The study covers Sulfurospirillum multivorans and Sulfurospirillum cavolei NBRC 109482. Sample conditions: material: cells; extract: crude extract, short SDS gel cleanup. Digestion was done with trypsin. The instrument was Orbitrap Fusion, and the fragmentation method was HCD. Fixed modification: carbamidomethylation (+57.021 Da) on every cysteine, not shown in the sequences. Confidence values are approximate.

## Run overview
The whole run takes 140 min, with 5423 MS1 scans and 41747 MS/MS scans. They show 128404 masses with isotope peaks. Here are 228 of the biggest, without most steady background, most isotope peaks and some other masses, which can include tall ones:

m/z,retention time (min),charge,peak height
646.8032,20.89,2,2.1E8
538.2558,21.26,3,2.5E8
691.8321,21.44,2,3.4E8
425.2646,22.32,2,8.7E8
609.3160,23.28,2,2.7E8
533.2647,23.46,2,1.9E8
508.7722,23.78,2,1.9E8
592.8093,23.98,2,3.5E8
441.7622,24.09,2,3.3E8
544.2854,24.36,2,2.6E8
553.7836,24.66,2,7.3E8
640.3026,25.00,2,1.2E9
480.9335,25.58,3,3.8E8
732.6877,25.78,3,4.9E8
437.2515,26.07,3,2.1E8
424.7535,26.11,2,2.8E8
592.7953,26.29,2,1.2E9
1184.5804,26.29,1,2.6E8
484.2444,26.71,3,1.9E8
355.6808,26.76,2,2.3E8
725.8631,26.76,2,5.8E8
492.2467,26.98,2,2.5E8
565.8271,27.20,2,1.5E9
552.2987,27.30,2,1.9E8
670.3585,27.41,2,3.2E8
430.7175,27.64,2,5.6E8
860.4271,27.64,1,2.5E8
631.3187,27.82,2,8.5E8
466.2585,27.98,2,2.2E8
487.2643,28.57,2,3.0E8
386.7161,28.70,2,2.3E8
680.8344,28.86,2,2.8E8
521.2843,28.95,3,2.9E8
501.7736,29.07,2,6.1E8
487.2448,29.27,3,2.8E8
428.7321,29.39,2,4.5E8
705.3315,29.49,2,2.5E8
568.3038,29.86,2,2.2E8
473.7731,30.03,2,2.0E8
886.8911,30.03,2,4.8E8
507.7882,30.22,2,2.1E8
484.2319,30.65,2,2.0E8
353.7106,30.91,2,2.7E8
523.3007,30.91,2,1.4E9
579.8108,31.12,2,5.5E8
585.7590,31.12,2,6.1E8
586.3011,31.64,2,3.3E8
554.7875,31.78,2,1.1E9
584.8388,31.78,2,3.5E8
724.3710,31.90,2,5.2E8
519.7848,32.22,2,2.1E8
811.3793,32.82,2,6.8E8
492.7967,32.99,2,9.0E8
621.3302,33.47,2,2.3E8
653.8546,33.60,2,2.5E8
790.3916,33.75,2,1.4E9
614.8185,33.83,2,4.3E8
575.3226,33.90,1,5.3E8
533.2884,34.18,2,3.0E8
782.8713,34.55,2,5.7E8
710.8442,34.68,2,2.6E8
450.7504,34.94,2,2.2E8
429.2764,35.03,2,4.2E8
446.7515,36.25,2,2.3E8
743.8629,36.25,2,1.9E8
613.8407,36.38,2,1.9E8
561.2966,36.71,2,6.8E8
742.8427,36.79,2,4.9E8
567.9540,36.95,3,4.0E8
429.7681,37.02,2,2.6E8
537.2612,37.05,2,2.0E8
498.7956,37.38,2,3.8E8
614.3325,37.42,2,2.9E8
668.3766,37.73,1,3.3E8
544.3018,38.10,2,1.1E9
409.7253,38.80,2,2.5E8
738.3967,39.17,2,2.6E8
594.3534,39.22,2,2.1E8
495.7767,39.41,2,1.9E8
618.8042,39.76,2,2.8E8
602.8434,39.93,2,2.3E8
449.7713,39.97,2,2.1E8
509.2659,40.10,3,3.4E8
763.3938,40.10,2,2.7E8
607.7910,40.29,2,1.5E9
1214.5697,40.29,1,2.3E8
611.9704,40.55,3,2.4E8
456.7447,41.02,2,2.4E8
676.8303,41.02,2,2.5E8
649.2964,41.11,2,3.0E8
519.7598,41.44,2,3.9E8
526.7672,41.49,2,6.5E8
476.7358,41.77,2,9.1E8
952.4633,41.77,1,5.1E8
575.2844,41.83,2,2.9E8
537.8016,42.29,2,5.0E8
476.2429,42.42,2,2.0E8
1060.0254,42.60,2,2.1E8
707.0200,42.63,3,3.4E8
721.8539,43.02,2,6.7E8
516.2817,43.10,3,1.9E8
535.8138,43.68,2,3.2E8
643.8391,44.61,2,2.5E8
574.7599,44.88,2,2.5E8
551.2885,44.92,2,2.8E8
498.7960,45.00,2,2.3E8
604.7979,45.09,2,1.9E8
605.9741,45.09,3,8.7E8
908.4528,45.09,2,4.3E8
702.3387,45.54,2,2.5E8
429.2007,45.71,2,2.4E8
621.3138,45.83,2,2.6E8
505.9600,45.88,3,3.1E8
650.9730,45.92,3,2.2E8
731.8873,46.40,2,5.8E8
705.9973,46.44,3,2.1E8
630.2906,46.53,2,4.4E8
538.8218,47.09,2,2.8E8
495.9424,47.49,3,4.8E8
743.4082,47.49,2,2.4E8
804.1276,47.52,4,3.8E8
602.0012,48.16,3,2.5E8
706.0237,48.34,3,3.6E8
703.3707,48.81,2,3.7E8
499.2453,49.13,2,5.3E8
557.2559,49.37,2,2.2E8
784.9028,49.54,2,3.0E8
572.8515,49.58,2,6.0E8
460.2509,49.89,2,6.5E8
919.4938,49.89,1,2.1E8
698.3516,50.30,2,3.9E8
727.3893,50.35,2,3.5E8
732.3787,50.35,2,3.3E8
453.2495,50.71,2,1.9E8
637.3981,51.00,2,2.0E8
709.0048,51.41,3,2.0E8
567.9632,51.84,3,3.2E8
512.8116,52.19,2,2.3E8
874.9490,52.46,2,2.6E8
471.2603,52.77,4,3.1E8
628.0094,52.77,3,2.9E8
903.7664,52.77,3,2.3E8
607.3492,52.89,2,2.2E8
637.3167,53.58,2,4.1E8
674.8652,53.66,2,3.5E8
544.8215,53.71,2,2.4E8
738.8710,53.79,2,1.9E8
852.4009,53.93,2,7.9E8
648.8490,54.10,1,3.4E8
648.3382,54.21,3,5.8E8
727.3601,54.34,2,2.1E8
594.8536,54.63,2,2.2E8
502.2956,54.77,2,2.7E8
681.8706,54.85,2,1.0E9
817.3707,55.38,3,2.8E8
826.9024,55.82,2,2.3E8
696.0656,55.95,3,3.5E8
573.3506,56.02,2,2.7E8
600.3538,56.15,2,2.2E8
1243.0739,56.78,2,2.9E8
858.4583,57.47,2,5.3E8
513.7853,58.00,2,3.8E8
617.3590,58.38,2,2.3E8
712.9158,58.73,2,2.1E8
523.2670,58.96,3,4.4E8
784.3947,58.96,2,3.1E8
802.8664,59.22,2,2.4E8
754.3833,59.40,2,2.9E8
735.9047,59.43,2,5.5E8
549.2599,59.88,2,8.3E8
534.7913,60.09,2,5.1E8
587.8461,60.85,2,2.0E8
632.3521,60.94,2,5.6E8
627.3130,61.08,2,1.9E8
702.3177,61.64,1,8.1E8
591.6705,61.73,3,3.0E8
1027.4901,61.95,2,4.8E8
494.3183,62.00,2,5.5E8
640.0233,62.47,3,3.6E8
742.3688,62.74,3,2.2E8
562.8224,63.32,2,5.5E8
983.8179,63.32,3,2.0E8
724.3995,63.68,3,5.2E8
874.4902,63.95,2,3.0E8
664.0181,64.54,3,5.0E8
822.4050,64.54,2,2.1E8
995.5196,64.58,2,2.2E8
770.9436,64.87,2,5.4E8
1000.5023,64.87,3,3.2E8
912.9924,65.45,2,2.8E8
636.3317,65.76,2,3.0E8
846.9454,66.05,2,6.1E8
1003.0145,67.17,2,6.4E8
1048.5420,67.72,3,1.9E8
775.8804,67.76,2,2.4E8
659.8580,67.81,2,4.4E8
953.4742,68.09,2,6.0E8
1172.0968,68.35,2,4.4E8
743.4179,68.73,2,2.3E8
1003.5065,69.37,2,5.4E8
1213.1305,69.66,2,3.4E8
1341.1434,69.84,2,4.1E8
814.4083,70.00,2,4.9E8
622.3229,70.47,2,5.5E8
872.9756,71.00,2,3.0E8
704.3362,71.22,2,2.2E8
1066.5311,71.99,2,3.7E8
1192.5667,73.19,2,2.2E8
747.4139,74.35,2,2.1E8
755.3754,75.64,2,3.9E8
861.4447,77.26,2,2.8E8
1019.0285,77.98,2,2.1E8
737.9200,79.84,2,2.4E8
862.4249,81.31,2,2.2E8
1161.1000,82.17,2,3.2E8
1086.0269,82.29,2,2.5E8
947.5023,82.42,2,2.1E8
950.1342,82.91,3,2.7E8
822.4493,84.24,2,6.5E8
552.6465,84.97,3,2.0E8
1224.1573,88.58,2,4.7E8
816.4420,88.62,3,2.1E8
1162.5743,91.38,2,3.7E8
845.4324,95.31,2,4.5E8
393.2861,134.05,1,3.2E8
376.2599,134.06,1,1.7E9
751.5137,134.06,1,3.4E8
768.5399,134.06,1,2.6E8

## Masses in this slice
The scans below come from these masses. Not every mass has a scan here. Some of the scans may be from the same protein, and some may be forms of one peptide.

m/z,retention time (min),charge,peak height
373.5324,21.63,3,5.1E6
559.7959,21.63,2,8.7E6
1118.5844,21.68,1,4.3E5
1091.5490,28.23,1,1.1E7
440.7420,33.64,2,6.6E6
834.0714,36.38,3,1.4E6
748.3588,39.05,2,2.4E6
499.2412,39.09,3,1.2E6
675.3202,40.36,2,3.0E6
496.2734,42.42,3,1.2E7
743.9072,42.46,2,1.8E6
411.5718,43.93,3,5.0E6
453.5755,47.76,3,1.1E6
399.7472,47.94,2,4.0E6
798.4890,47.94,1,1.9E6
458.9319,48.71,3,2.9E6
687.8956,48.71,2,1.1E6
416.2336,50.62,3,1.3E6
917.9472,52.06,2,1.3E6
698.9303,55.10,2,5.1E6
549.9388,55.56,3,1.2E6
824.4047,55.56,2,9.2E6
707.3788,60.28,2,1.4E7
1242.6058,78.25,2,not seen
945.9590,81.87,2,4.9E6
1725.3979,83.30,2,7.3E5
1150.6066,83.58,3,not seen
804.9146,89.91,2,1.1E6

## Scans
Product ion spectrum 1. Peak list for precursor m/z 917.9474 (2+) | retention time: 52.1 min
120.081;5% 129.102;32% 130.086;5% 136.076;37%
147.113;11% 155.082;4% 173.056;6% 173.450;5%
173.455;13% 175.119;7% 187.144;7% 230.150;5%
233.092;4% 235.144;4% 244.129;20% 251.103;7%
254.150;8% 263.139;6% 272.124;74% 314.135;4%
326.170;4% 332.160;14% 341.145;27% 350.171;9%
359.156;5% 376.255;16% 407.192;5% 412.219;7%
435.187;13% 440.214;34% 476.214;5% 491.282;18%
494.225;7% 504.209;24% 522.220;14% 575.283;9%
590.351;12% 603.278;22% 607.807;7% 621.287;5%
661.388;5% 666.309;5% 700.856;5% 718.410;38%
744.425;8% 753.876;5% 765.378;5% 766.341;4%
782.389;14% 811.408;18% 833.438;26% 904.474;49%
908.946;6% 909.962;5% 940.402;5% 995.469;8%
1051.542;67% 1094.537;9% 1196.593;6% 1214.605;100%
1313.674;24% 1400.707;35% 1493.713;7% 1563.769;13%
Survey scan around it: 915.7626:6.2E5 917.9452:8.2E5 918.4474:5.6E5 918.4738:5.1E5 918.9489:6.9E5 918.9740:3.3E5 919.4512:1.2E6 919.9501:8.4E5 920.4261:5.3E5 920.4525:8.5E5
Explained peaks: 147.113 [y1+ +K], 376.255 [y3+ +TK], 491.282 [y4+ +D], 590.351 [y5+ +V], 661.388 [y6+ +A], 718.410 [y7+ +G], 833.438 [y8+ +D], 904.474 [y9+ +A], 1051.542 [y10+ +F], 1214.605 [y11+ +Y], 607.807 [y11++], 1313.674 [y12+ +V], 1400.707 [y13+ +S], 700.856 [y13++], 1563.769 [y14+ +Y], 782.389 [y14++], 173.056 [b2+ +DG], 272.124 [b3+ +V], 435.187 [b4+ +Y], 522.220 [b5+ +S], 621.287 [b6+ +V], 129.102 [y1-H2O+], 130.086 [y1-NH3+], 1196.593 [y11-H2O+], 504.209 [b5-H2O+], 603.278 [b6-H2O+], 766.341 [b7-H2O+], 244.129 [a3+], 407.192 [a4+], 494.225 [a5+], 908.946 [prec-H2O++], 230.150 [internal TK], 233.092 [internal YS-H2O], 235.144 [internal VY-CO], 251.103 [internal YS], 263.139 [internal VY], 332.160 [internal VYS-H2O], 350.171 [internal VYS], 120.081 [imm. F], 136.076 [imm. Y]
Rank 1: DGVYSVYFADGAVDTKK (confidence 99%)
Source protein: FAD-dependent oxidoreductase (SMUL_1640, A0AA86ANX2)
Probable second peptide in the scan: TIKDNGLVTEVFNEEK [z=2] - 666.309 [y5+], 765.378 [y6+], 995.469 [y8+], 1094.537 [y9+], 1493.713 [y13+]

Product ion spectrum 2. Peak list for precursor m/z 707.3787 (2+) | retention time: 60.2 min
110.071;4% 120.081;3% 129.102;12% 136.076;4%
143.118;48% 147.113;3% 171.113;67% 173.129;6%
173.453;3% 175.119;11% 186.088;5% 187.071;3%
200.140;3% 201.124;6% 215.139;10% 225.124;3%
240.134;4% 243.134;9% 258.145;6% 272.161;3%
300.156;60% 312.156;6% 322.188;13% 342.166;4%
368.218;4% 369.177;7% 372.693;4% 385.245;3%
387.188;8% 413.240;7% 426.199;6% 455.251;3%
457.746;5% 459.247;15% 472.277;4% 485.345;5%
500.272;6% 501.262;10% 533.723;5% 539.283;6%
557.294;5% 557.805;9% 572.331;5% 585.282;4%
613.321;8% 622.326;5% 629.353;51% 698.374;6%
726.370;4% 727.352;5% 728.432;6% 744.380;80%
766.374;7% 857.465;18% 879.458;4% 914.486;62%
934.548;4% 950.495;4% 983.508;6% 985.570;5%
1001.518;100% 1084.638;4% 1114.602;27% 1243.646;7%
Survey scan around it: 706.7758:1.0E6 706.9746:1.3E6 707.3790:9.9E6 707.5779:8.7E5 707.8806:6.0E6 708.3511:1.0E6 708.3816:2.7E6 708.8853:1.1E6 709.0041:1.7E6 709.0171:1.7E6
Explained peaks: nothing assigned
Rank 1: not identified

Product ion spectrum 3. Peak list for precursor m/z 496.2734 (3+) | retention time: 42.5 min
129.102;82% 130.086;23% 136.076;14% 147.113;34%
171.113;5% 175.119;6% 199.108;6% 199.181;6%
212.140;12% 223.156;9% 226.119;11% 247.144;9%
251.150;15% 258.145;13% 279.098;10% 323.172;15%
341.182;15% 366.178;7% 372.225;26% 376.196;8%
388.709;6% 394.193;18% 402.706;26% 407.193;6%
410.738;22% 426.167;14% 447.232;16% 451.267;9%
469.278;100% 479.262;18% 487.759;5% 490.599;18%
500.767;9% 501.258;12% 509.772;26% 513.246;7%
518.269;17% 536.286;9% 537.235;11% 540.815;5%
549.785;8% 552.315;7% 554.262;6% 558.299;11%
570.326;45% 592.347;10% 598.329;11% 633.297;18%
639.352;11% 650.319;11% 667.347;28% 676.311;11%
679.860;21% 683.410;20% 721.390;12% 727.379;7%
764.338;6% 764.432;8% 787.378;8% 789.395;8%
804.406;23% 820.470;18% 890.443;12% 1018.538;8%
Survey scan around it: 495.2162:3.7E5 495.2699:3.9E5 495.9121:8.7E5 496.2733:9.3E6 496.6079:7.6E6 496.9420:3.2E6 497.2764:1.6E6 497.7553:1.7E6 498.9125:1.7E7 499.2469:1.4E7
Explained peaks: 147.113 [y1+ +K], 372.225 [y3+ +PQ], 469.278 [y4+ +P], 570.326 [y5+ +T], 683.410 [y6+ +I], 820.470 [y7+ +H], 410.738 [y7++], 540.815 [y9++ +FI], 598.329 [y10++ +D], 679.860 [y11++ +Y], 407.193 [b3+ +KYD], 554.262 [b4+ +F], 667.347 [b5+ +I], 804.406 [b6+ +H], 402.706 [b6++], 1018.538 [b8+ +IT], 509.772 [b8++], 558.299 [b9++ +P], 129.102 [y1-H2O+], 130.086 [y1-NH3+], 258.145 [y2-NH3+], 451.267 [y4-H2O+], 552.315 [y5-H2O+], 537.235 [b4-NH3+], 650.319 [b5-NH3+], 787.378 [b6-NH3+], 394.193 [b6-NH3++], 500.767 [b8-H2O++], 501.258 [b8-NH3++], 549.785 [b9-NH3++], 639.352 [a5+], 490.599 [prec-NH3+++], 171.113 [internal TP-CO], 199.108 [internal TP], 223.156 [internal IH-CO], 226.119 [internal PQ], 251.150 [internal IH], 279.098 [internal YD], 323.172 [internal PPQ], 426.167 [internal YDF], 513.246 [internal DFIH], 136.076 [imm. Y]
Rank 1: KYDFIHITPPQK (confidence 99%)
Source protein: FAD-dependent oxidoreductase (SMUL_1640, A0AA86ANX2)

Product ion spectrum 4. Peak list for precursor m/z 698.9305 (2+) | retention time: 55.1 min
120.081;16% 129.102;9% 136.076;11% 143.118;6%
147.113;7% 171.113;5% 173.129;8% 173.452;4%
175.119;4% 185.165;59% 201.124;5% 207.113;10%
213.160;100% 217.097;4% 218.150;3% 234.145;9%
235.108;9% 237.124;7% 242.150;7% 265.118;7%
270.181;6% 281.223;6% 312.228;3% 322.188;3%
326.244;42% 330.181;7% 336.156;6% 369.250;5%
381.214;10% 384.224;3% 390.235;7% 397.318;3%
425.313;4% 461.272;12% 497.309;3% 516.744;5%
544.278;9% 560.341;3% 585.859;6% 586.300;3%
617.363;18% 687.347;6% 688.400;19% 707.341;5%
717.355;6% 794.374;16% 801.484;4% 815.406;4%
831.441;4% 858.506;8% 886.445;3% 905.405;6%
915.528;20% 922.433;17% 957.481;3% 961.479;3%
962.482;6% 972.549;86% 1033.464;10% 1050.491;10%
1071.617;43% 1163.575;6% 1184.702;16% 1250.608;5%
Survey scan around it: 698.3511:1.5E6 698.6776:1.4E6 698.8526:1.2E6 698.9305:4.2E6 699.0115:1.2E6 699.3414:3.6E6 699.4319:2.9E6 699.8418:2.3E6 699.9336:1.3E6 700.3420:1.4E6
Explained peaks: 147.113 [y1+ +K], 218.150 [y2+ +A], 390.235 [y4+ +TA], 461.272 [y5+ +A], 560.341 [y6+ +V], 617.363 [y7+ +G], 688.400 [y8+ +A], 801.484 [y9+ +L], 858.506 [y10+ +G], 915.528 [y11+ +G], 972.549 [y12+ +G], 1071.617 [y13+ +V], 1184.702 [y14+ +I], 213.160 [b2+ +IV], 326.244 [b3+ +I], 425.313 [b4+ +V], 129.102 [y1-H2O+], 201.124 [y2-NH3+], 185.165 [a2+], 397.318 [a4+], 143.118 [internal GL-CO], 171.113 [internal GL], 242.150 [internal GLA], 270.181 [internal IVG], 312.228 [internal VIV], 369.250 [internal VIVG]
Rank 1: IVIVGGGLAGVATAAK (confidence 99%)
Source protein: FAD-dependent oxidoreductase (SMUL_1640, A0AA86ANX2)
Probable second peptide in the scan: FSLQQSYYFSK [z=2] - 234.145 [y2+], 235.108 [b2+], 381.214 [y3+], 544.278 [y4+], 707.341 [y5+], 794.374 [y6+], 922.433 [y7+], 1050.491 [y8+], 1163.575 [y9+], 1250.608 [y10+]

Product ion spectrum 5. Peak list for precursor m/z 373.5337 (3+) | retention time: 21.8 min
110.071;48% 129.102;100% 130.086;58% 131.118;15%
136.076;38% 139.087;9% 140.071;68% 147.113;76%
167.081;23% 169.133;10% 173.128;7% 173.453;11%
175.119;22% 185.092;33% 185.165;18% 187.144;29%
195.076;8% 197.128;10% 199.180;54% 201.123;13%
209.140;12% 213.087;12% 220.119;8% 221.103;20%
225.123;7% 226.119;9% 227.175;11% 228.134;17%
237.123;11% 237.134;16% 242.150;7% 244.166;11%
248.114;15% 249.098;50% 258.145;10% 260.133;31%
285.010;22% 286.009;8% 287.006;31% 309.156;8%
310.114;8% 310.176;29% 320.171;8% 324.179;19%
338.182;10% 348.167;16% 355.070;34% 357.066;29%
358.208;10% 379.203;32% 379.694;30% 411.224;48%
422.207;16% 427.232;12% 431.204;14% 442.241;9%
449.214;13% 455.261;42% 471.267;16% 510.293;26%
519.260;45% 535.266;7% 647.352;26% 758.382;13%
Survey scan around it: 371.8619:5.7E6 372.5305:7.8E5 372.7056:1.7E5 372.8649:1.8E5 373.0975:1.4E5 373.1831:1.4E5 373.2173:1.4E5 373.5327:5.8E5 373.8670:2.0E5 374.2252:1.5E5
Explained peaks: 147.113 [y1+ +K], 310.176 [y2+ +Y], 411.224 [y3+ +T], 510.293 [y4+ +V], 647.352 [y5+ +H], 324.179 [y5++], 129.102 [y1-H2O+], 130.086 [y1-NH3+], 758.382 [y6-NH3+], 379.203 [y6-H2O++], 379.694 [y6-NH3++], 213.087 [b2-H2O+], 320.171 [internal HVT-H2O], 338.182 [internal HVT], 110.071 [imm. H], 136.076 [imm. Y]
Rank 1: ETLQHVTYK (confidence 99%)
Source protein: FAD-dependent oxidoreductase (SMUL_1640, A0AA86ANX2)

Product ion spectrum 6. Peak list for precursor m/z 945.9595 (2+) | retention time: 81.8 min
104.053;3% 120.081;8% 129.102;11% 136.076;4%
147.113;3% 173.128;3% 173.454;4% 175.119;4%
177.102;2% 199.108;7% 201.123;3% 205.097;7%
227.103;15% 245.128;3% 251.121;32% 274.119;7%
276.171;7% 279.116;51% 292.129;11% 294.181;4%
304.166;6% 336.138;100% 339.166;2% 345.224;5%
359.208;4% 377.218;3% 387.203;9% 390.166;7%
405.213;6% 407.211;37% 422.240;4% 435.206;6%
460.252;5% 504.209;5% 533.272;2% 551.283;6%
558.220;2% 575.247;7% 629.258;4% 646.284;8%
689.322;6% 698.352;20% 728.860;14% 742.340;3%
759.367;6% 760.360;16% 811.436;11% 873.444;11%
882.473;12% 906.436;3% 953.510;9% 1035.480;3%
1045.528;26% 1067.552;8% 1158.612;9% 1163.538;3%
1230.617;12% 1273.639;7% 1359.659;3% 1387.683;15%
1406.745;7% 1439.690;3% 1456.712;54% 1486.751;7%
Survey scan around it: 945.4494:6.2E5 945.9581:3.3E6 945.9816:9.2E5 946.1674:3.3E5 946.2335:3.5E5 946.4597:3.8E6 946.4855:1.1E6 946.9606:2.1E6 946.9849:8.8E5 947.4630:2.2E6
Explained peaks: 147.113 [y1+ +K], 294.181 [y2+ +F], 422.240 [y3+ +Q], 551.283 [y4+ +E], 698.352 [y5+ +F], 811.436 [y6+ +I], 882.473 [y7+ +A], 953.510 [y8+ +A], 1067.552 [y9+ +N], 1230.617 [y10+ +Y], 1359.659 [y11+ +E], 1456.712 [y12+ +P], 728.860 [y12++], 279.116 [b2+ +MF], 336.138 [b3+ +G], 435.206 [b4+ +V], 129.102 [y1-H2O+], 276.171 [y2-H2O+], 405.213 [y3-NH3+], 533.272 [y4-H2O+], 1439.690 [y12-NH3+], 251.121 [a2+], 407.211 [a4+], 177.102 [internal FG-CO], 199.108 [internal PE-CO], 205.097 [internal FG], 227.103 [internal PE], 304.166 [internal FGV], 390.166 [internal PEY], 504.209 [internal PEYN], 575.247 [internal PEYNA], 646.284 [internal PEYNAA], 104.053 [imm. M], 120.081 [imm. F], 136.076 [imm. Y]
Rank 1: MFGVPEYNAAIFEQFK (confidence 99%)
Source protein: FAD-dependent oxidoreductase (SMUL_1640, A0AA86ANX2)

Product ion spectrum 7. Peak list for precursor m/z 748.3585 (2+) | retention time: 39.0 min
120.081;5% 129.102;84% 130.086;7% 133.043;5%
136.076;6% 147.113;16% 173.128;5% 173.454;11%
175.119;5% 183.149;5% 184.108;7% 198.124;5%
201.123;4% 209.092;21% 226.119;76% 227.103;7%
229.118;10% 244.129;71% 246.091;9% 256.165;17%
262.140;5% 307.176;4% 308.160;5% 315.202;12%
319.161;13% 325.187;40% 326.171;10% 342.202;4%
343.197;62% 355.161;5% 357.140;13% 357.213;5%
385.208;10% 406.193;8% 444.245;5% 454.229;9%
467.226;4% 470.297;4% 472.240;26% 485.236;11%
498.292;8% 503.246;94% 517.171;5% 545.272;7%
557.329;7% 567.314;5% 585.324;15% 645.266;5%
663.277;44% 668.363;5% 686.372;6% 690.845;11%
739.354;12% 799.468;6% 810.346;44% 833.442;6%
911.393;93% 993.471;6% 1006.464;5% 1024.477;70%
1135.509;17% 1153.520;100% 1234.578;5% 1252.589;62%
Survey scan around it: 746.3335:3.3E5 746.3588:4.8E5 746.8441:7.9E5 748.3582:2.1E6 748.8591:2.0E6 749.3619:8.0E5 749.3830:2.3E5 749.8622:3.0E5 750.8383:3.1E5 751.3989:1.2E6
Explained peaks: 147.113 [y1+ +K], 262.140 [y2+ +D], 319.161 [y3+ +G], 406.193 [y4+ +S], 503.246 [y5+ +P], 663.277 [y6+ +C], 810.346 [y7+ +F], 911.393 [y8+ +T], 1024.477 [y9+ +L], 1153.520 [y10+ +E], 1252.589 [y11+ +V], 690.845 [y12++ +K], 244.129 [b2+ +DK], 343.197 [b3+ +V], 472.240 [b4+ +E], 585.324 [b5+ +L], 686.372 [b6+ +T], 833.442 [b7+ +F], 993.471 [b8+ +C], 1234.578 [b11+ +PSG], 129.102 [y1-H2O+], 130.086 [y1-NH3+], 485.236 [y5-H2O+], 645.266 [y6-H2O+], 1006.464 [y9-H2O+], 1135.509 [y10-H2O+], 226.119 [b2-H2O+], 227.103 [b2-NH3+], 325.187 [b3-H2O+], 326.171 [b3-NH3+], 454.229 [b4-H2O+], 567.314 [b5-H2O+], 668.363 [b6-H2O+], 315.202 [a3+], 444.245 [a4+], 557.329 [a5+], 739.354 [prec-H2O++], 201.123 [internal VE-CO], 229.118 [internal VE], 342.202 [internal VEL], 357.140 [internal PSGD], 357.213 [internal KVE], 470.297 [internal KVEL], 120.081 [imm. F], 133.043 [imm. C(cam)]
Rank 1: DKVELTFCPSGDK (confidence 99%)
Source protein: FAD-dependent oxidoreductase (SMUL_1640, A0AA86ANX2)

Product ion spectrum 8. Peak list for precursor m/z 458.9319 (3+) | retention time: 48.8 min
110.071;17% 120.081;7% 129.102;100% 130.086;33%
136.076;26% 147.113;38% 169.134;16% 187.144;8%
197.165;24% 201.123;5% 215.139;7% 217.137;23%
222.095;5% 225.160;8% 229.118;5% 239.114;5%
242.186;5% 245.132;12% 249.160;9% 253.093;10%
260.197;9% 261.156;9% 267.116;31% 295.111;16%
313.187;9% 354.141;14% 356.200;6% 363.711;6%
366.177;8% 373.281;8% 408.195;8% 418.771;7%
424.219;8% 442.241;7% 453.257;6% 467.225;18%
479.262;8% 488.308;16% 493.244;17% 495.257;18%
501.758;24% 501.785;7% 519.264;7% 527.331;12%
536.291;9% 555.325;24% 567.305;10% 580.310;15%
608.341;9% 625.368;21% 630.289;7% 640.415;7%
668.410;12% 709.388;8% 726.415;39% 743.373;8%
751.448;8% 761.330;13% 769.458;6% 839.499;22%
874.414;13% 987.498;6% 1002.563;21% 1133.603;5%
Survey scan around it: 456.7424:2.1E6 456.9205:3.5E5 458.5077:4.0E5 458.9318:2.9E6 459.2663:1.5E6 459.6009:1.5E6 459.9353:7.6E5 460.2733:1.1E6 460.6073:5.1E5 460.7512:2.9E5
Explained peaks: 147.113 [y1+ +K], 260.197 [y2+ +L], 373.281 [y3+ +L], 187.144 [y3++], 488.308 [y4+ +D], 625.368 [y5+ +H], 313.187 [y5++], 726.415 [y6+ +T], 363.711 [y6++], 839.499 [y7+ +I], 1002.563 [y8+ +Y], 501.785 [y8++], 1133.603 [y9+ +M], 567.305 [y9++], 242.186 [b2+ +KI], 536.291 [b4+ +MY], 501.758 [b8++], 129.102 [y1-H2O+], 130.086 [y1-NH3+], 608.341 [y5-NH3+], 709.388 [y6-NH3+], 225.160 [b2-NH3+], 356.200 [b3-NH3+], 519.264 [b4-NH3+], 493.244 [b8-NH3++], 453.257 [prec-NH3+++], 201.123 [internal DL-CO], 215.139 [internal IT], 217.137 [internal IM-CO], 229.118 [internal DL], 239.114 [internal TH], 245.132 [internal IM], 253.093 [internal HD], 267.116 [internal MY-CO], 295.111 [internal MY], 354.141 [internal THD], 366.177 [internal HDL], 408.195 [internal IMY], 467.225 [internal ITHD], 479.262 [internal HDLL], 110.071 [imm. H], 136.076 [imm. Y]
Rank 1: KIMYITHDLLK (confidence 99%)
Source protein: FAD-dependent oxidoreductase (SMUL_1640, A0AA86ANX2)

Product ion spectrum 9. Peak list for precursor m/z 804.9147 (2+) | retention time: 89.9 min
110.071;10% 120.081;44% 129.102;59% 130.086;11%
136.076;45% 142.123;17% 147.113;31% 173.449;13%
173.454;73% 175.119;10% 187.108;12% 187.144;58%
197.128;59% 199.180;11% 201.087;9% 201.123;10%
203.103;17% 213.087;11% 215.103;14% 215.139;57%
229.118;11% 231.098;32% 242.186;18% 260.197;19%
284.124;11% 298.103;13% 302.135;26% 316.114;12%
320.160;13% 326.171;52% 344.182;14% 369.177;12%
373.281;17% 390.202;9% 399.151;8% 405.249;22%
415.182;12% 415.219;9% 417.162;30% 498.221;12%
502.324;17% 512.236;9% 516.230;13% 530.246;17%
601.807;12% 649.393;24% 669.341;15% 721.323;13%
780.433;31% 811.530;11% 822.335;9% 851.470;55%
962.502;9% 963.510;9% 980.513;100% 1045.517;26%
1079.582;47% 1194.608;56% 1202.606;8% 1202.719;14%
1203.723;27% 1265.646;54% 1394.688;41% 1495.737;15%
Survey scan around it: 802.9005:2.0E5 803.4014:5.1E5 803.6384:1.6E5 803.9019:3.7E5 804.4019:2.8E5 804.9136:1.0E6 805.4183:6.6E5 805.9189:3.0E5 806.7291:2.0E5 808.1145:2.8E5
Explained peaks: 147.113 [y1+ +K], 260.197 [y2+ +I], 373.281 [y3+ +L], 502.324 [y4+ +E], 649.393 [y5+ +F], 780.433 [y6+ +M], 851.470 [y7+ +A], 980.513 [y8+ +E], 1079.582 [y9+ +V], 1194.608 [y10+ +D], 1265.646 [y11+ +A], 1394.688 [y12+ +E], 1495.737 [y13+ +T], 215.139 [b2+ +IT], 344.182 [b3+ +E], 415.219 [b4+ +A], 530.246 [b5+ +D], 129.102 [y1-H2O+], 130.086 [y1-NH3+], 242.186 [y2-H2O+], 962.502 [y8-H2O+], 197.128 [b2-H2O+], 326.171 [b3-H2O+], 512.236 [b5-H2O+], 187.144 [a2+], 187.108 [internal DV-CO], 201.087 [internal EA], 201.123 [internal VE-CO], 203.103 [internal TE-CO], 213.087 [internal TE-H2O], 215.103 [internal DV], 229.118 [internal VE], 231.098 [internal TE], 284.124 [internal TEA-H2O], 298.103 [internal EAD-H2O], 302.135 [internal TEA], 316.114 [internal EAD], 390.202 [internal FEL], 415.182 [internal EADV], 417.162 [internal TEAD], 120.081 [imm. F], 963.510 [y8-H2O+ iso1]
Rank 1: ITEADVEAMFELIK (confidence 99%)
Source protein: 2-dehydropantoate 2-reductase (SMUL_1917, A0AA86ANV1)

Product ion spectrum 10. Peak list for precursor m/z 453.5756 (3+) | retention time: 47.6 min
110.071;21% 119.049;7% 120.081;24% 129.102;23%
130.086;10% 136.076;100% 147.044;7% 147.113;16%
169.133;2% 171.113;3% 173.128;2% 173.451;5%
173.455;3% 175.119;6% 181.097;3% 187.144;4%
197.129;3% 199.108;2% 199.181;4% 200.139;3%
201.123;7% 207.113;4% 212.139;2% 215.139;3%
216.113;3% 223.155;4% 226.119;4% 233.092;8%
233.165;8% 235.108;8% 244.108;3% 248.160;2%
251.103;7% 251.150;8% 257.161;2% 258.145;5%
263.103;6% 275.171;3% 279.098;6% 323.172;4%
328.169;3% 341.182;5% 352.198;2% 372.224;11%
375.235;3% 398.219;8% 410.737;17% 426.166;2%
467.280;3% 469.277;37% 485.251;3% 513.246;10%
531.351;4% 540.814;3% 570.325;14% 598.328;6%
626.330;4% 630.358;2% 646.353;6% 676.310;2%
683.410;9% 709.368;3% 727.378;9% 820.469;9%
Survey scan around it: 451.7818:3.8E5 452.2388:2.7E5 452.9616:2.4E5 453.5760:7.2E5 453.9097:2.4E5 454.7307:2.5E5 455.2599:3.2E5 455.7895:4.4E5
Against scan 3, this peptide measures about 128.09 Da lighter. The peaks in common include that scan's y3+, y4+, y5+, y6+, y7+, y7++, y9++ and y10++. Shifted by that mass: scan 3's b3+ to 279.098 (b2+ here), b4+ to 426.166 (b3+ here), b6+ to 676.310 (b5+ here).
Explained peaks: 147.113 [y1+ +K], 275.171 [y2+ +Q], 372.224 [y3+ +P], 469.277 [y4+ +P], 570.325 [y5+ +T], 683.410 [y6+ +I], 820.469 [y7+ +H], 410.737 [y7++], 467.280 [y8++ +I], 540.814 [y9++ +F], 598.328 [y10++ +D], 279.098 [b2+ +YD], 426.166 [b3+ +F], 676.310 [b5+ +IH], 129.102 [y1-H2O+], 130.086 [y1-NH3+], 257.161 [y2-H2O+], 258.145 [y2-NH3+], 251.103 [a2+], 171.113 [internal TP-CO], 181.097 [internal TP-H2O], 187.144 [internal IT-CO], 197.129 [internal IT-H2O], 199.108 [internal TP], 215.139 [internal IT], 223.155 [internal IH-CO], 226.119 [internal PQ], 235.108 [internal DF-CO], 251.150 [internal IH], 263.103 [internal DF], 323.172 [internal PPQ], 352.198 [internal HIT], 398.219 [internal FIH], 513.246 [internal DFIH], 110.071 [imm. H], 120.081 [imm. F], 136.076 [imm. Y]
Rank 1: YDFIHITPPQK (confidence 99%)
Source protein: FAD-dependent oxidoreductase (SMUL_1640, A0AA86ANX2)

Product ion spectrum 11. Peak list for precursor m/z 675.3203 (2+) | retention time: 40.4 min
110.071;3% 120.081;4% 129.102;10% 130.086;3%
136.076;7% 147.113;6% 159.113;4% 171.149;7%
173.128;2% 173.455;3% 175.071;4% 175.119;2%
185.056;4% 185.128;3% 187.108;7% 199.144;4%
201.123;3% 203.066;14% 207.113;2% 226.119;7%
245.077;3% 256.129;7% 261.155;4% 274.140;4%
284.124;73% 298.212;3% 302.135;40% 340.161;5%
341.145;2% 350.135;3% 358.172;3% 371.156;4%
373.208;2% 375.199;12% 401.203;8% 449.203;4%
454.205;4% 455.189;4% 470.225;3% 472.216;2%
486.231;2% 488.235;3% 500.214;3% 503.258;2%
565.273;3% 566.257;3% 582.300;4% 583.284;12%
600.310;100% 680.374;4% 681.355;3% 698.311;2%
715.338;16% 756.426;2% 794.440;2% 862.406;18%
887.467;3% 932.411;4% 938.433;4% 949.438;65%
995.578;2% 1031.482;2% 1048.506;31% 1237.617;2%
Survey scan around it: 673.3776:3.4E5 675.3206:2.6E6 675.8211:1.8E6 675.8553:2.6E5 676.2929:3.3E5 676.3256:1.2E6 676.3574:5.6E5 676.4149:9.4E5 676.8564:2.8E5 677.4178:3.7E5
Explained peaks: 147.113 [y1+ +K], 261.155 [y2+ +N], 375.199 [y3+ +N], 503.258 [y4+ +Q], 600.310 [y5+ +P], 715.338 [y6+ +D], 358.172 [y6++], 862.406 [y7+ +F], 949.438 [y8+ +S], 1048.506 [y9+ +V], 203.066 [b2+ +DS], 302.135 [b3+ +V], 401.203 [b4+ +V], 488.235 [b5+ +S], 129.102 [y1-H2O+], 130.086 [y1-NH3+], 486.231 [y4-NH3+], 583.284 [y5-NH3+], 698.311 [y6-NH3+], 932.411 [y8-NH3+], 1031.482 [y9-NH3+], 185.056 [b2-H2O+], 284.124 [b3-H2O+], 470.225 [b5-H2O+], 175.071 [a2+], 274.140 [a3+], 373.208 [a4+], 159.113 [internal SV-CO], 171.149 [internal VV-CO], 187.108 [internal SV], 199.144 [internal VV], 226.119 [internal PQ], 340.161 [internal PQN], 341.145 [internal DPQ], 350.135 [internal SFD], 449.203 [internal VSFD], 454.205 [internal PQNN], 455.189 [internal DPQN], 120.081 [imm. F]
Rank 1: DSVVSFDPQNNK (confidence 99%)
Source protein: FAD-dependent oxidoreductase (SMUL_1640, A0AA86ANX2)

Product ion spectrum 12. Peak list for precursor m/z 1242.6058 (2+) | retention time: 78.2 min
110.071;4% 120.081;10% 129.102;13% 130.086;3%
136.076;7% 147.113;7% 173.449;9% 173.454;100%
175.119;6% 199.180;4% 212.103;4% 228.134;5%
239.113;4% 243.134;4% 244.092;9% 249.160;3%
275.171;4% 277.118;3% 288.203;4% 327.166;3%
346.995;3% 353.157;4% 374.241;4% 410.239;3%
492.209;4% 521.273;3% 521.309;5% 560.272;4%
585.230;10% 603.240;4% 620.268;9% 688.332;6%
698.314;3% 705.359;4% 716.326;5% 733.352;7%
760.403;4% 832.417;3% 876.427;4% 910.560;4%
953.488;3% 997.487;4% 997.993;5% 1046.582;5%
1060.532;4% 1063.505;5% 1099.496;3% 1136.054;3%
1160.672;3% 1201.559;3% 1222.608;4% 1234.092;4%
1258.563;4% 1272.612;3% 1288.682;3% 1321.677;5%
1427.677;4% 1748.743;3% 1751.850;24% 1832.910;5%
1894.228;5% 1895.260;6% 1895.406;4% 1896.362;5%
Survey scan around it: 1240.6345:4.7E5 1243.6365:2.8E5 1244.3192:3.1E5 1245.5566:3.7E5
Explained peaks: 147.113 [y1+ +K], 832.417 [y6+], 1060.532 [y8+ +DI], 1751.850 [y14+], 876.427 [y14++], 492.209 [b4+], 620.268 [b6+ +AG], 733.352 [b7+ +I], 129.102 [y1-H2O+], 130.086 [y1-NH3+], 603.240 [b6-NH3+], 716.326 [b7-NH3+], 705.359 [a7+], 1234.092 [prec-NH3++], 327.166 [internal PTQ], 120.081 [imm. F], 136.076 [imm. Y]
Rank 1: TFNEAGIPTQTTYDIEQELWK (confidence 85%) or anything else (confidence 15%)
Source protein: 2-dehydropantoate 2-reductase (SMUL_1917, A0AA86ANV1)
Probable second peptide in the scan: LYDLSMNGLGVVSSENNGIFVGAK [z=2] - 275.171 [y3+], 374.241 [y4+], 521.309 [y5+], 1222.608 [y12+], 1321.677 [y13+]

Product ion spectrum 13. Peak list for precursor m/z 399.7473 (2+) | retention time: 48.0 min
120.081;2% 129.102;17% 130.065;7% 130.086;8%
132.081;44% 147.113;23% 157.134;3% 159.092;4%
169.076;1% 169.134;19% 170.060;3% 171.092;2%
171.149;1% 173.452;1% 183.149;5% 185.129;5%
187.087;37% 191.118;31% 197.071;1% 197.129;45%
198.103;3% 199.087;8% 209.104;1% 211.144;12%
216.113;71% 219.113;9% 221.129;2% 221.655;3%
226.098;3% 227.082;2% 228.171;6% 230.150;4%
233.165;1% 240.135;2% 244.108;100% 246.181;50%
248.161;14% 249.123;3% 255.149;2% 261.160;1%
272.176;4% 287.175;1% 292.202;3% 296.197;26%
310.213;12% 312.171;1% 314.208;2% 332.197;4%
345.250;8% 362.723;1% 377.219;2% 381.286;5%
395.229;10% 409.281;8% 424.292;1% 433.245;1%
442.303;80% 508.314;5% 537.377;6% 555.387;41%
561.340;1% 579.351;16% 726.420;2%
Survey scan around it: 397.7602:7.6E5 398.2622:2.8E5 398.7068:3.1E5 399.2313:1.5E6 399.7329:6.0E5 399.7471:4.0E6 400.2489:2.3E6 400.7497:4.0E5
Explained peaks: 147.113 [y1+ +K], 246.181 [y2+ +V], 345.250 [y3+ +V], 442.303 [y4+ +P], 221.655 [y4++], 555.387 [y5+ +I], 244.108 [b2+ +GW], 129.102 [y1-H2O+], 130.086 [y1-NH3+], 228.171 [y2-H2O+], 424.292 [y4-H2O+], 362.723 [y6-NH3++], 226.098 [b2-H2O+], 216.113 [a2+], 169.134 [internal PV-CO], 183.149 [internal IP-CO], 197.129 [internal PV], 211.144 [internal IP], 296.197 [internal PVV], 310.213 [internal IPV], 409.281 [internal IPVV], 159.092 [imm. W]
Rank 1: GWIPVVK (confidence 99%)
Source protein: FAD-dependent oxidoreductase (SMUL_1640, A0AA86ANX2)
Probable second peptide in the scan: AFALFTK [z=2] - 219.113 [b2+], 248.161 [y2+], 395.229 [y3+], 508.314 [y4+], 579.351 [y5+], 726.420 [y6+]

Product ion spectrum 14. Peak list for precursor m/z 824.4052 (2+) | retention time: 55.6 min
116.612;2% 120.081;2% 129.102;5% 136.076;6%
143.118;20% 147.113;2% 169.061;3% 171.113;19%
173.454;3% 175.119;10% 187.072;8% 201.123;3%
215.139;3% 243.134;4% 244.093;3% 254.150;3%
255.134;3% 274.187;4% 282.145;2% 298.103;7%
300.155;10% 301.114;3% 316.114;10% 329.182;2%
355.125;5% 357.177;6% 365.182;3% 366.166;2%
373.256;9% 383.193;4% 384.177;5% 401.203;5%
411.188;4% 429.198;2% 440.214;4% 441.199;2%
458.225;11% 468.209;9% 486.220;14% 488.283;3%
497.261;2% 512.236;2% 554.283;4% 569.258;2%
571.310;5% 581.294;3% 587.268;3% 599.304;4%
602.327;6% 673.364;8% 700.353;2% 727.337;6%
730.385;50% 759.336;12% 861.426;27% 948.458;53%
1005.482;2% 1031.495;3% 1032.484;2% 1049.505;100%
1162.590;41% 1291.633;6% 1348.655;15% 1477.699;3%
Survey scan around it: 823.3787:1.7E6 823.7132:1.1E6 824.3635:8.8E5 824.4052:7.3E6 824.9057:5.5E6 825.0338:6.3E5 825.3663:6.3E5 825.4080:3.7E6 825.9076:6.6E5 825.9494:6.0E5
Explained peaks: 175.119 [y1+ +R], 274.187 [y2+ +V], 373.256 [y3+ +V], 488.283 [y4+ +D], 602.327 [y5+ +N], 673.364 [y6+ +A], 730.385 [y7+ +G], 861.426 [y8+ +M], 948.458 [y9+ +S], 1049.505 [y10+ +T], 1162.590 [y11+ +I], 1291.633 [y12+ +E], 1348.655 [y13+ +G], 1477.699 [y14+ +E], 171.113 [b2+ +GL], 300.155 [b3+ +E], 357.177 [b4+ +G], 486.220 [b5+ +E], 599.304 [b6+ +I], 700.353 [b7+ +T], 1031.495 [y10-H2O+], 1032.484 [y10-NH3+], 282.145 [b3-H2O+], 468.209 [b5-H2O+], 581.294 [b6-H2O+], 143.118 [a2+], 329.182 [a4+], 458.225 [a5+], 571.310 [a6+], 169.061 [internal EG-H2O], 187.072 [internal EG], 215.139 [internal IT], 243.134 [internal LE], 298.103 [internal EGE-H2O], 301.114 [internal AND], 316.114 [internal EGE], 401.203 [internal GEIT], 429.198 [internal LEGE]
Rank 1: GLEGEITSMGANDVVR (confidence 99%)
Source protein: FAD-dependent oxidoreductase (SMUL_1640, A0AA86ANX2)

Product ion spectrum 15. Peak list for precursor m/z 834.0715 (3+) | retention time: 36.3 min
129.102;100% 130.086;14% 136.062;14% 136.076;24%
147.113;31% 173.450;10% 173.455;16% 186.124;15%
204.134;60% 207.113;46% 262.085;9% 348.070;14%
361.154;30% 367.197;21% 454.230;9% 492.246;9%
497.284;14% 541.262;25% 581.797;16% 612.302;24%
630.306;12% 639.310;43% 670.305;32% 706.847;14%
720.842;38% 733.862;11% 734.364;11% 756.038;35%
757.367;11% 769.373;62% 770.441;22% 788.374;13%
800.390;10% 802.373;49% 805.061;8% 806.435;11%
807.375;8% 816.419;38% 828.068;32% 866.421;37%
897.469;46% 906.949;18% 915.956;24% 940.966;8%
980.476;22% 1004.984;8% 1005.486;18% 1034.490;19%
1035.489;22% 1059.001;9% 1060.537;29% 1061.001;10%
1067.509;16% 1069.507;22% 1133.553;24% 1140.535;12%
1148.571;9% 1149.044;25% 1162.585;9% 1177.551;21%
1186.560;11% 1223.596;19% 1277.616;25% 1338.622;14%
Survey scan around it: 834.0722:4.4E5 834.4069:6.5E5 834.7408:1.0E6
Explained peaks: nothing assigned
Rank 1: unidentified

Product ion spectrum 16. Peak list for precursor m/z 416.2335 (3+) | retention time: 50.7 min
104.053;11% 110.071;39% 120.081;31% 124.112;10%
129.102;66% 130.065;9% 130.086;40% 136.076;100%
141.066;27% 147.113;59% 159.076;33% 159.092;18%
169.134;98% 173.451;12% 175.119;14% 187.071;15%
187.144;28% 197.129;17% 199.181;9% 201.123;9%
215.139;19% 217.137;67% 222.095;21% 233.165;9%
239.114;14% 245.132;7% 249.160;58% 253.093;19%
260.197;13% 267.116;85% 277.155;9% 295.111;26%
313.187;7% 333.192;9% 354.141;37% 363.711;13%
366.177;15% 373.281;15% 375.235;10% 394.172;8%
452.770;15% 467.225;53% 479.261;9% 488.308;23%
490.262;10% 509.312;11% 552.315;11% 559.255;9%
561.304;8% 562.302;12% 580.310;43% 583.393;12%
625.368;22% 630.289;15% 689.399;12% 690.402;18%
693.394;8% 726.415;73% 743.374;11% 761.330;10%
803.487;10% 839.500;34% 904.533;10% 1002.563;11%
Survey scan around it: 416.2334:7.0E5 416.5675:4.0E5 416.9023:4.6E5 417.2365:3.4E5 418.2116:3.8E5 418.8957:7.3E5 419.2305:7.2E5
Relative to scan 8, the neutral mass is about 128.10 Da lighter. Recurring here: that scan's y3++, y4+, y5+, y5++, y6+, y6++, y7+ and y8+.
Explained peaks: 147.113 [y1+ +K], 260.197 [y2+ +L], 373.281 [y3+ +L], 187.144 [y3++], 488.308 [y4+ +D], 625.368 [y5+ +H], 313.187 [y5++], 726.415 [y6+ +T], 363.711 [y6++], 839.500 [y7+ +I], 1002.563 [y8+ +Y], 245.132 [b2+ +IM], 129.102 [y1-H2O+], 130.086 [y1-NH3+], 217.137 [a2+], 354.141 [internal THD], 366.177 [internal HDL], 467.225 [internal ITHD], 479.261 [internal HDLL], 104.053 [imm. M], 110.071 [imm. H], 136.076 [imm. Y]
Rank 1: IMYITHDLLK (confidence 99%)
Source protein: FAD-dependent oxidoreductase (SMUL_1640, A0AA86ANX2)

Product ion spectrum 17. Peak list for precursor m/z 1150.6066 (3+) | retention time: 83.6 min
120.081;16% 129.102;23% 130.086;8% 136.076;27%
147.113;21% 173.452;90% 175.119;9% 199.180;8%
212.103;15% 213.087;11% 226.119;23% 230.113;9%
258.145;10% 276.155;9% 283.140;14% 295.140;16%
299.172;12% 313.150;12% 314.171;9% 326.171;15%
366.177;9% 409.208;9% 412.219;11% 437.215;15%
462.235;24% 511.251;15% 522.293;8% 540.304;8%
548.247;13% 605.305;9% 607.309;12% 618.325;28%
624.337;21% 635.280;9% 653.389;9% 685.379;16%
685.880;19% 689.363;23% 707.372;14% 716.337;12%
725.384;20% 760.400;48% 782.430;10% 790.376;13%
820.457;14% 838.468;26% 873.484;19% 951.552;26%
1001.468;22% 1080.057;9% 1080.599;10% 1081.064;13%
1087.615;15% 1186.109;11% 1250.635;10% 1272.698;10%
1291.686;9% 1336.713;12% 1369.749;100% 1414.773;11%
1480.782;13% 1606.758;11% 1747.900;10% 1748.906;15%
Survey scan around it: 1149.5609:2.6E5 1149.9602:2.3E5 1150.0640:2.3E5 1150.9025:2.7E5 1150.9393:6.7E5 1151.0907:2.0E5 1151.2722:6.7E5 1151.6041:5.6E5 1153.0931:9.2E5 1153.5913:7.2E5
Explained peaks: 147.113 [y1+ +K], 276.155 [y2+ +E], 462.235 [y3+ +W], 618.325 [y5+ +GV], 689.363 [y6+ +A], 760.400 [y7+ +A], 873.484 [y8+ +I], 1087.615 [y10+ +TL], 1272.698 [y12+ +GQ], 1369.749 [y13+ +P], 685.379 [y13++], 1747.900 [y16+ +SYQ], 1080.057 [y20++], 299.172 [b3+ +LAN], 511.251 [b5+ +PD], 624.337 [b6+ +I], 725.384 [b7+ +T], 838.468 [b8+ +L], 951.552 [b9+ +I], 1080.599 [b10+ +E], 1291.686 [b12+ +PN], 129.102 [y1-H2O+], 130.086 [y1-NH3+], 258.145 [y2-H2O+], 1480.782 [y14-NH3+], 607.309 [b6-NH3+], 707.372 [b7-H2O+], 820.457 [b8-H2O+], 212.103 [internal NP], 213.087 [internal PD], 226.119 [internal PQ], 230.113 [internal QT], 283.140 [internal ANP], 295.140 [internal PQS-H2O], 313.150 [internal PQS], 326.171 [internal PDI], 412.219 [internal PQSV], 437.215 [internal PNPQ], 540.304 [internal PDITL], 653.389 [internal PDITLI], 136.076 [imm. Y], 685.880 [y13++ iso1], 1748.906 [y16+ iso1]
Rank 1: LANPDITLIEPNPQSVSYQPGQTLIAAGVWEK (confidence 99%)
Source protein: FAD-dependent oxidoreductase (SMUL_1640, A0AA86ANX2)

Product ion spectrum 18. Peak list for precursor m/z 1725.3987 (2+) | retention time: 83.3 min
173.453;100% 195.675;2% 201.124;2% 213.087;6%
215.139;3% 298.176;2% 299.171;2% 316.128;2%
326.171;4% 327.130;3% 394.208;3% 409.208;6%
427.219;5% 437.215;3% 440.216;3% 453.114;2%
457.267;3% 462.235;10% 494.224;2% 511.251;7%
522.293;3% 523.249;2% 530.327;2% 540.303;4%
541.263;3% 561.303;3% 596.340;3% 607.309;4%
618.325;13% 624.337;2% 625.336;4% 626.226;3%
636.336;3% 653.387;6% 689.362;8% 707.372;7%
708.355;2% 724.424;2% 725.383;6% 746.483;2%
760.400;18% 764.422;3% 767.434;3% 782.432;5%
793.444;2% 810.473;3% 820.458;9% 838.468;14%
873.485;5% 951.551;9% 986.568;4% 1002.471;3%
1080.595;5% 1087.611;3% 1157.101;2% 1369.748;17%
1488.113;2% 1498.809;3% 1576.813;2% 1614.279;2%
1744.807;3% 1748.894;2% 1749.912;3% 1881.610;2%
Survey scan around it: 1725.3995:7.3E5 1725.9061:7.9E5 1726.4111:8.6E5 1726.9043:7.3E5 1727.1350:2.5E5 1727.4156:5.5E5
Same neutral mass as scan 17, at another charge and at about the same time. Recurring here: that scan's b10+, y3+, y5+, y6+, y7+, y8+, y10+ and y13+.
Explained peaks: 462.235 [y3+ +WEK], 561.303 [y4+ +V], 618.325 [y5+ +G], 689.362 [y6+ +A], 760.400 [y7+ +A], 873.485 [y8+ +I], 986.568 [y9+ +L], 1087.611 [y10+ +T], 1369.748 [y13+ +PGQ], 299.171 [b3+ +LAN], 511.251 [b5+ +PD], 624.337 [b6+ +I], 725.383 [b7+ +T], 838.468 [b8+ +L], 951.551 [b9+ +I], 1080.595 [b10+ +E], 494.224 [b5-NH3+], 607.309 [b6-NH3+], 707.372 [b7-H2O+], 708.355 [b7-NH3+], 820.458 [b8-H2O+], 596.340 [a6+], 810.473 [a8+], 213.087 [internal PD], 215.139 [internal IT], 316.128 [internal WE], 326.171 [internal PDI], 327.130 [internal NPD], 427.219 [internal PDIT], 437.215 [internal PNPQ], 440.216 [internal NPDI], 457.267 [internal TLIE], 540.303 [internal PDITL], 653.387 [internal PDITLI]
Rank 1: LANPDITLIEPNPQSVSYQPGQTLIAAGVWEK (confidence 99%)
Source protein: FAD-dependent oxidoreductase (SMUL_1640, A0AA86ANX2)

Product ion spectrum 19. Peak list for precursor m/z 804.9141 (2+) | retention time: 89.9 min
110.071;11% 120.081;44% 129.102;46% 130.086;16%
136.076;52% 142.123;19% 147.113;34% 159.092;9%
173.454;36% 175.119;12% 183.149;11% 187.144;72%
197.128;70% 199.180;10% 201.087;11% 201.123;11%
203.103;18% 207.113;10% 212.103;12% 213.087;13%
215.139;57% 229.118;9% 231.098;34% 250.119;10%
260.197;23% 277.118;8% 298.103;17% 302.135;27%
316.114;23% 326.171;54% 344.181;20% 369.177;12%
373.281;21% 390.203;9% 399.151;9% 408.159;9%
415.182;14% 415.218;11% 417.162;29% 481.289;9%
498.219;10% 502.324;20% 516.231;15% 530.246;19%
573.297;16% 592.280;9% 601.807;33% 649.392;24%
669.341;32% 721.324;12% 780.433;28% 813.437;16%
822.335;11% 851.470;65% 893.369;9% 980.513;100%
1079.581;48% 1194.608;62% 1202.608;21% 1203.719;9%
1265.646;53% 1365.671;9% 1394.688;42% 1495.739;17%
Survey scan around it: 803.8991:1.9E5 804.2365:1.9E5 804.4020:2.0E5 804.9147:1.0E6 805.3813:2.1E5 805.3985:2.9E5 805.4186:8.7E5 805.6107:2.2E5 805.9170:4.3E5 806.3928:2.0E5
Same precursor as scan 9 and at about the same time. The peaks in common include that scan's y6+, y7+, y8+, y9+, y10+, y11+, y12+ and y13+.
Explained peaks: 147.113 [y1+ +K], 260.197 [y2+ +I], 373.281 [y3+ +L], 502.324 [y4+ +E], 649.392 [y5+ +F], 780.433 [y6+ +M], 851.470 [y7+ +A], 980.513 [y8+ +E], 1079.581 [y9+ +V], 1194.608 [y10+ +D], 1265.646 [y11+ +A], 1394.688 [y12+ +E], 1495.739 [y13+ +T], 215.139 [b2+ +IT], 344.181 [b3+ +E], 415.218 [b4+ +A], 530.246 [b5+ +D], 129.102 [y1-H2O+], 130.086 [y1-NH3+], 197.128 [b2-H2O+], 326.171 [b3-H2O+], 187.144 [a2+], 201.087 [internal EA], 201.123 [internal VE-CO], 203.103 [internal TE-CO], 213.087 [internal TE-H2O], 229.118 [internal VE], 231.098 [internal TE], 277.118 [internal FE], 298.103 [internal EAD-H2O], 302.135 [internal TEA], 316.114 [internal EAD], 390.203 [internal FEL], 408.159 [internal MFE], 415.182 [internal EADV], 417.162 [internal TEAD], 120.081 [imm. F]
Rank 1: ITEADVEAMFELIK (confidence 99%)
Source protein: 2-dehydropantoate 2-reductase (SMUL_1917, A0AA86ANV1)

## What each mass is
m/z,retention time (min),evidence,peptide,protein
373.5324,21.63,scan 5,ETLQHVTYK,FAD-dependent oxidoreductase (A0AA86ANX2)
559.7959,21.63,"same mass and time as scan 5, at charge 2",ETLQHVTYK,FAD-dependent oxidoreductase (A0AA86ANX2)
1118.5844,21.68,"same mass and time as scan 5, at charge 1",ETLQHVTYK,FAD-dependent oxidoreductase (A0AA86ANX2)
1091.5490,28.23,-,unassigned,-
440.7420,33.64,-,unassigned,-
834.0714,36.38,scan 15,unassigned,-
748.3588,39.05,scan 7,DKVELTFCPSGDK,FAD-dependent oxidoreductase (A0AA86ANX2)
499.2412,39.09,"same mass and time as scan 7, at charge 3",DKVELTFCPSGDK,FAD-dependent oxidoreductase (A0AA86ANX2)
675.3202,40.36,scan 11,DSVVSFDPQNNK,FAD-dependent oxidoreductase (A0AA86ANX2)
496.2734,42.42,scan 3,KYDFIHITPPQK,FAD-dependent oxidoreductase (A0AA86ANX2)
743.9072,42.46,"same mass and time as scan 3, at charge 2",KYDFIHITPPQK,FAD-dependent oxidoreductase (A0AA86ANX2)
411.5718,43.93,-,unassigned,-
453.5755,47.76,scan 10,YDFIHITPPQK,FAD-dependent oxidoreductase (A0AA86ANX2)
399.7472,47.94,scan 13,GWIPVVK,FAD-dependent oxidoreductase (A0AA86ANX2)
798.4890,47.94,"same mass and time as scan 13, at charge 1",GWIPVVK,FAD-dependent oxidoreductase (A0AA86ANX2)
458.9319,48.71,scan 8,KIMYITHDLLK,FAD-dependent oxidoreductase (A0AA86ANX2)
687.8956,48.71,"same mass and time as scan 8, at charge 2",KIMYITHDLLK,FAD-dependent oxidoreductase (A0AA86ANX2)
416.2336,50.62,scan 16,IMYITHDLLK,FAD-dependent oxidoreductase (A0AA86ANX2)
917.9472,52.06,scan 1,DGVYSVYFADGAVDTKK,FAD-dependent oxidoreductase (A0AA86ANX2)
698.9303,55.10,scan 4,IVIVGGGLAGVATAAK,FAD-dependent oxidoreductase (A0AA86ANX2)
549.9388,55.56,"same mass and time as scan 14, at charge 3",GLEGEITSMGANDVVR,FAD-dependent oxidoreductase (A0AA86ANX2)
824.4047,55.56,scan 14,GLEGEITSMGANDVVR,FAD-dependent oxidoreductase (A0AA86ANX2)
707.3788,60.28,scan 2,unassigned,-
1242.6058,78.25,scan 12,TFNEAGIPTQTTYDIEQELWK,2-dehydropantoate 2-reductase (A0AA86ANV1)
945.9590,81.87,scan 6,MFGVPEYNAAIFEQFK,FAD-dependent oxidoreductase (A0AA86ANX2)
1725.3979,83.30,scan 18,LANPDITLIEPNPQSVSYQPGQTLIAAGVWEK,FAD-dependent oxidoreductase (A0AA86ANX2)
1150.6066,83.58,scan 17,LANPDITLIEPNPQSVSYQPGQTLIAAGVWEK,FAD-dependent oxidoreductase (A0AA86ANX2)
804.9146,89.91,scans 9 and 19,ITEADVEAMFELIK,2-dehydropantoate 2-reductase (A0AA86ANV1)

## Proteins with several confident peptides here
- Scans 1, 3, 4, 5, 6, 7, 8, 10, 11, 13, 14, 16, 17 and 18: 13 peptides of FAD-dependent oxidoreductase (SMUL_1640, A0AA86ANX2). These scans cover residues 60-75, 80-111, 131-142, 171-186, 192-208, 245-255, 261-289, 342-353 and 368-383 of its 490 residues.
- Scans 9, 12 and 19: 2 peptides of 2-dehydropantoate 2-reductase (SMUL_1917, A0AA86ANV1). These scans cover residues 173-193 and 243-256 of its 313 residues.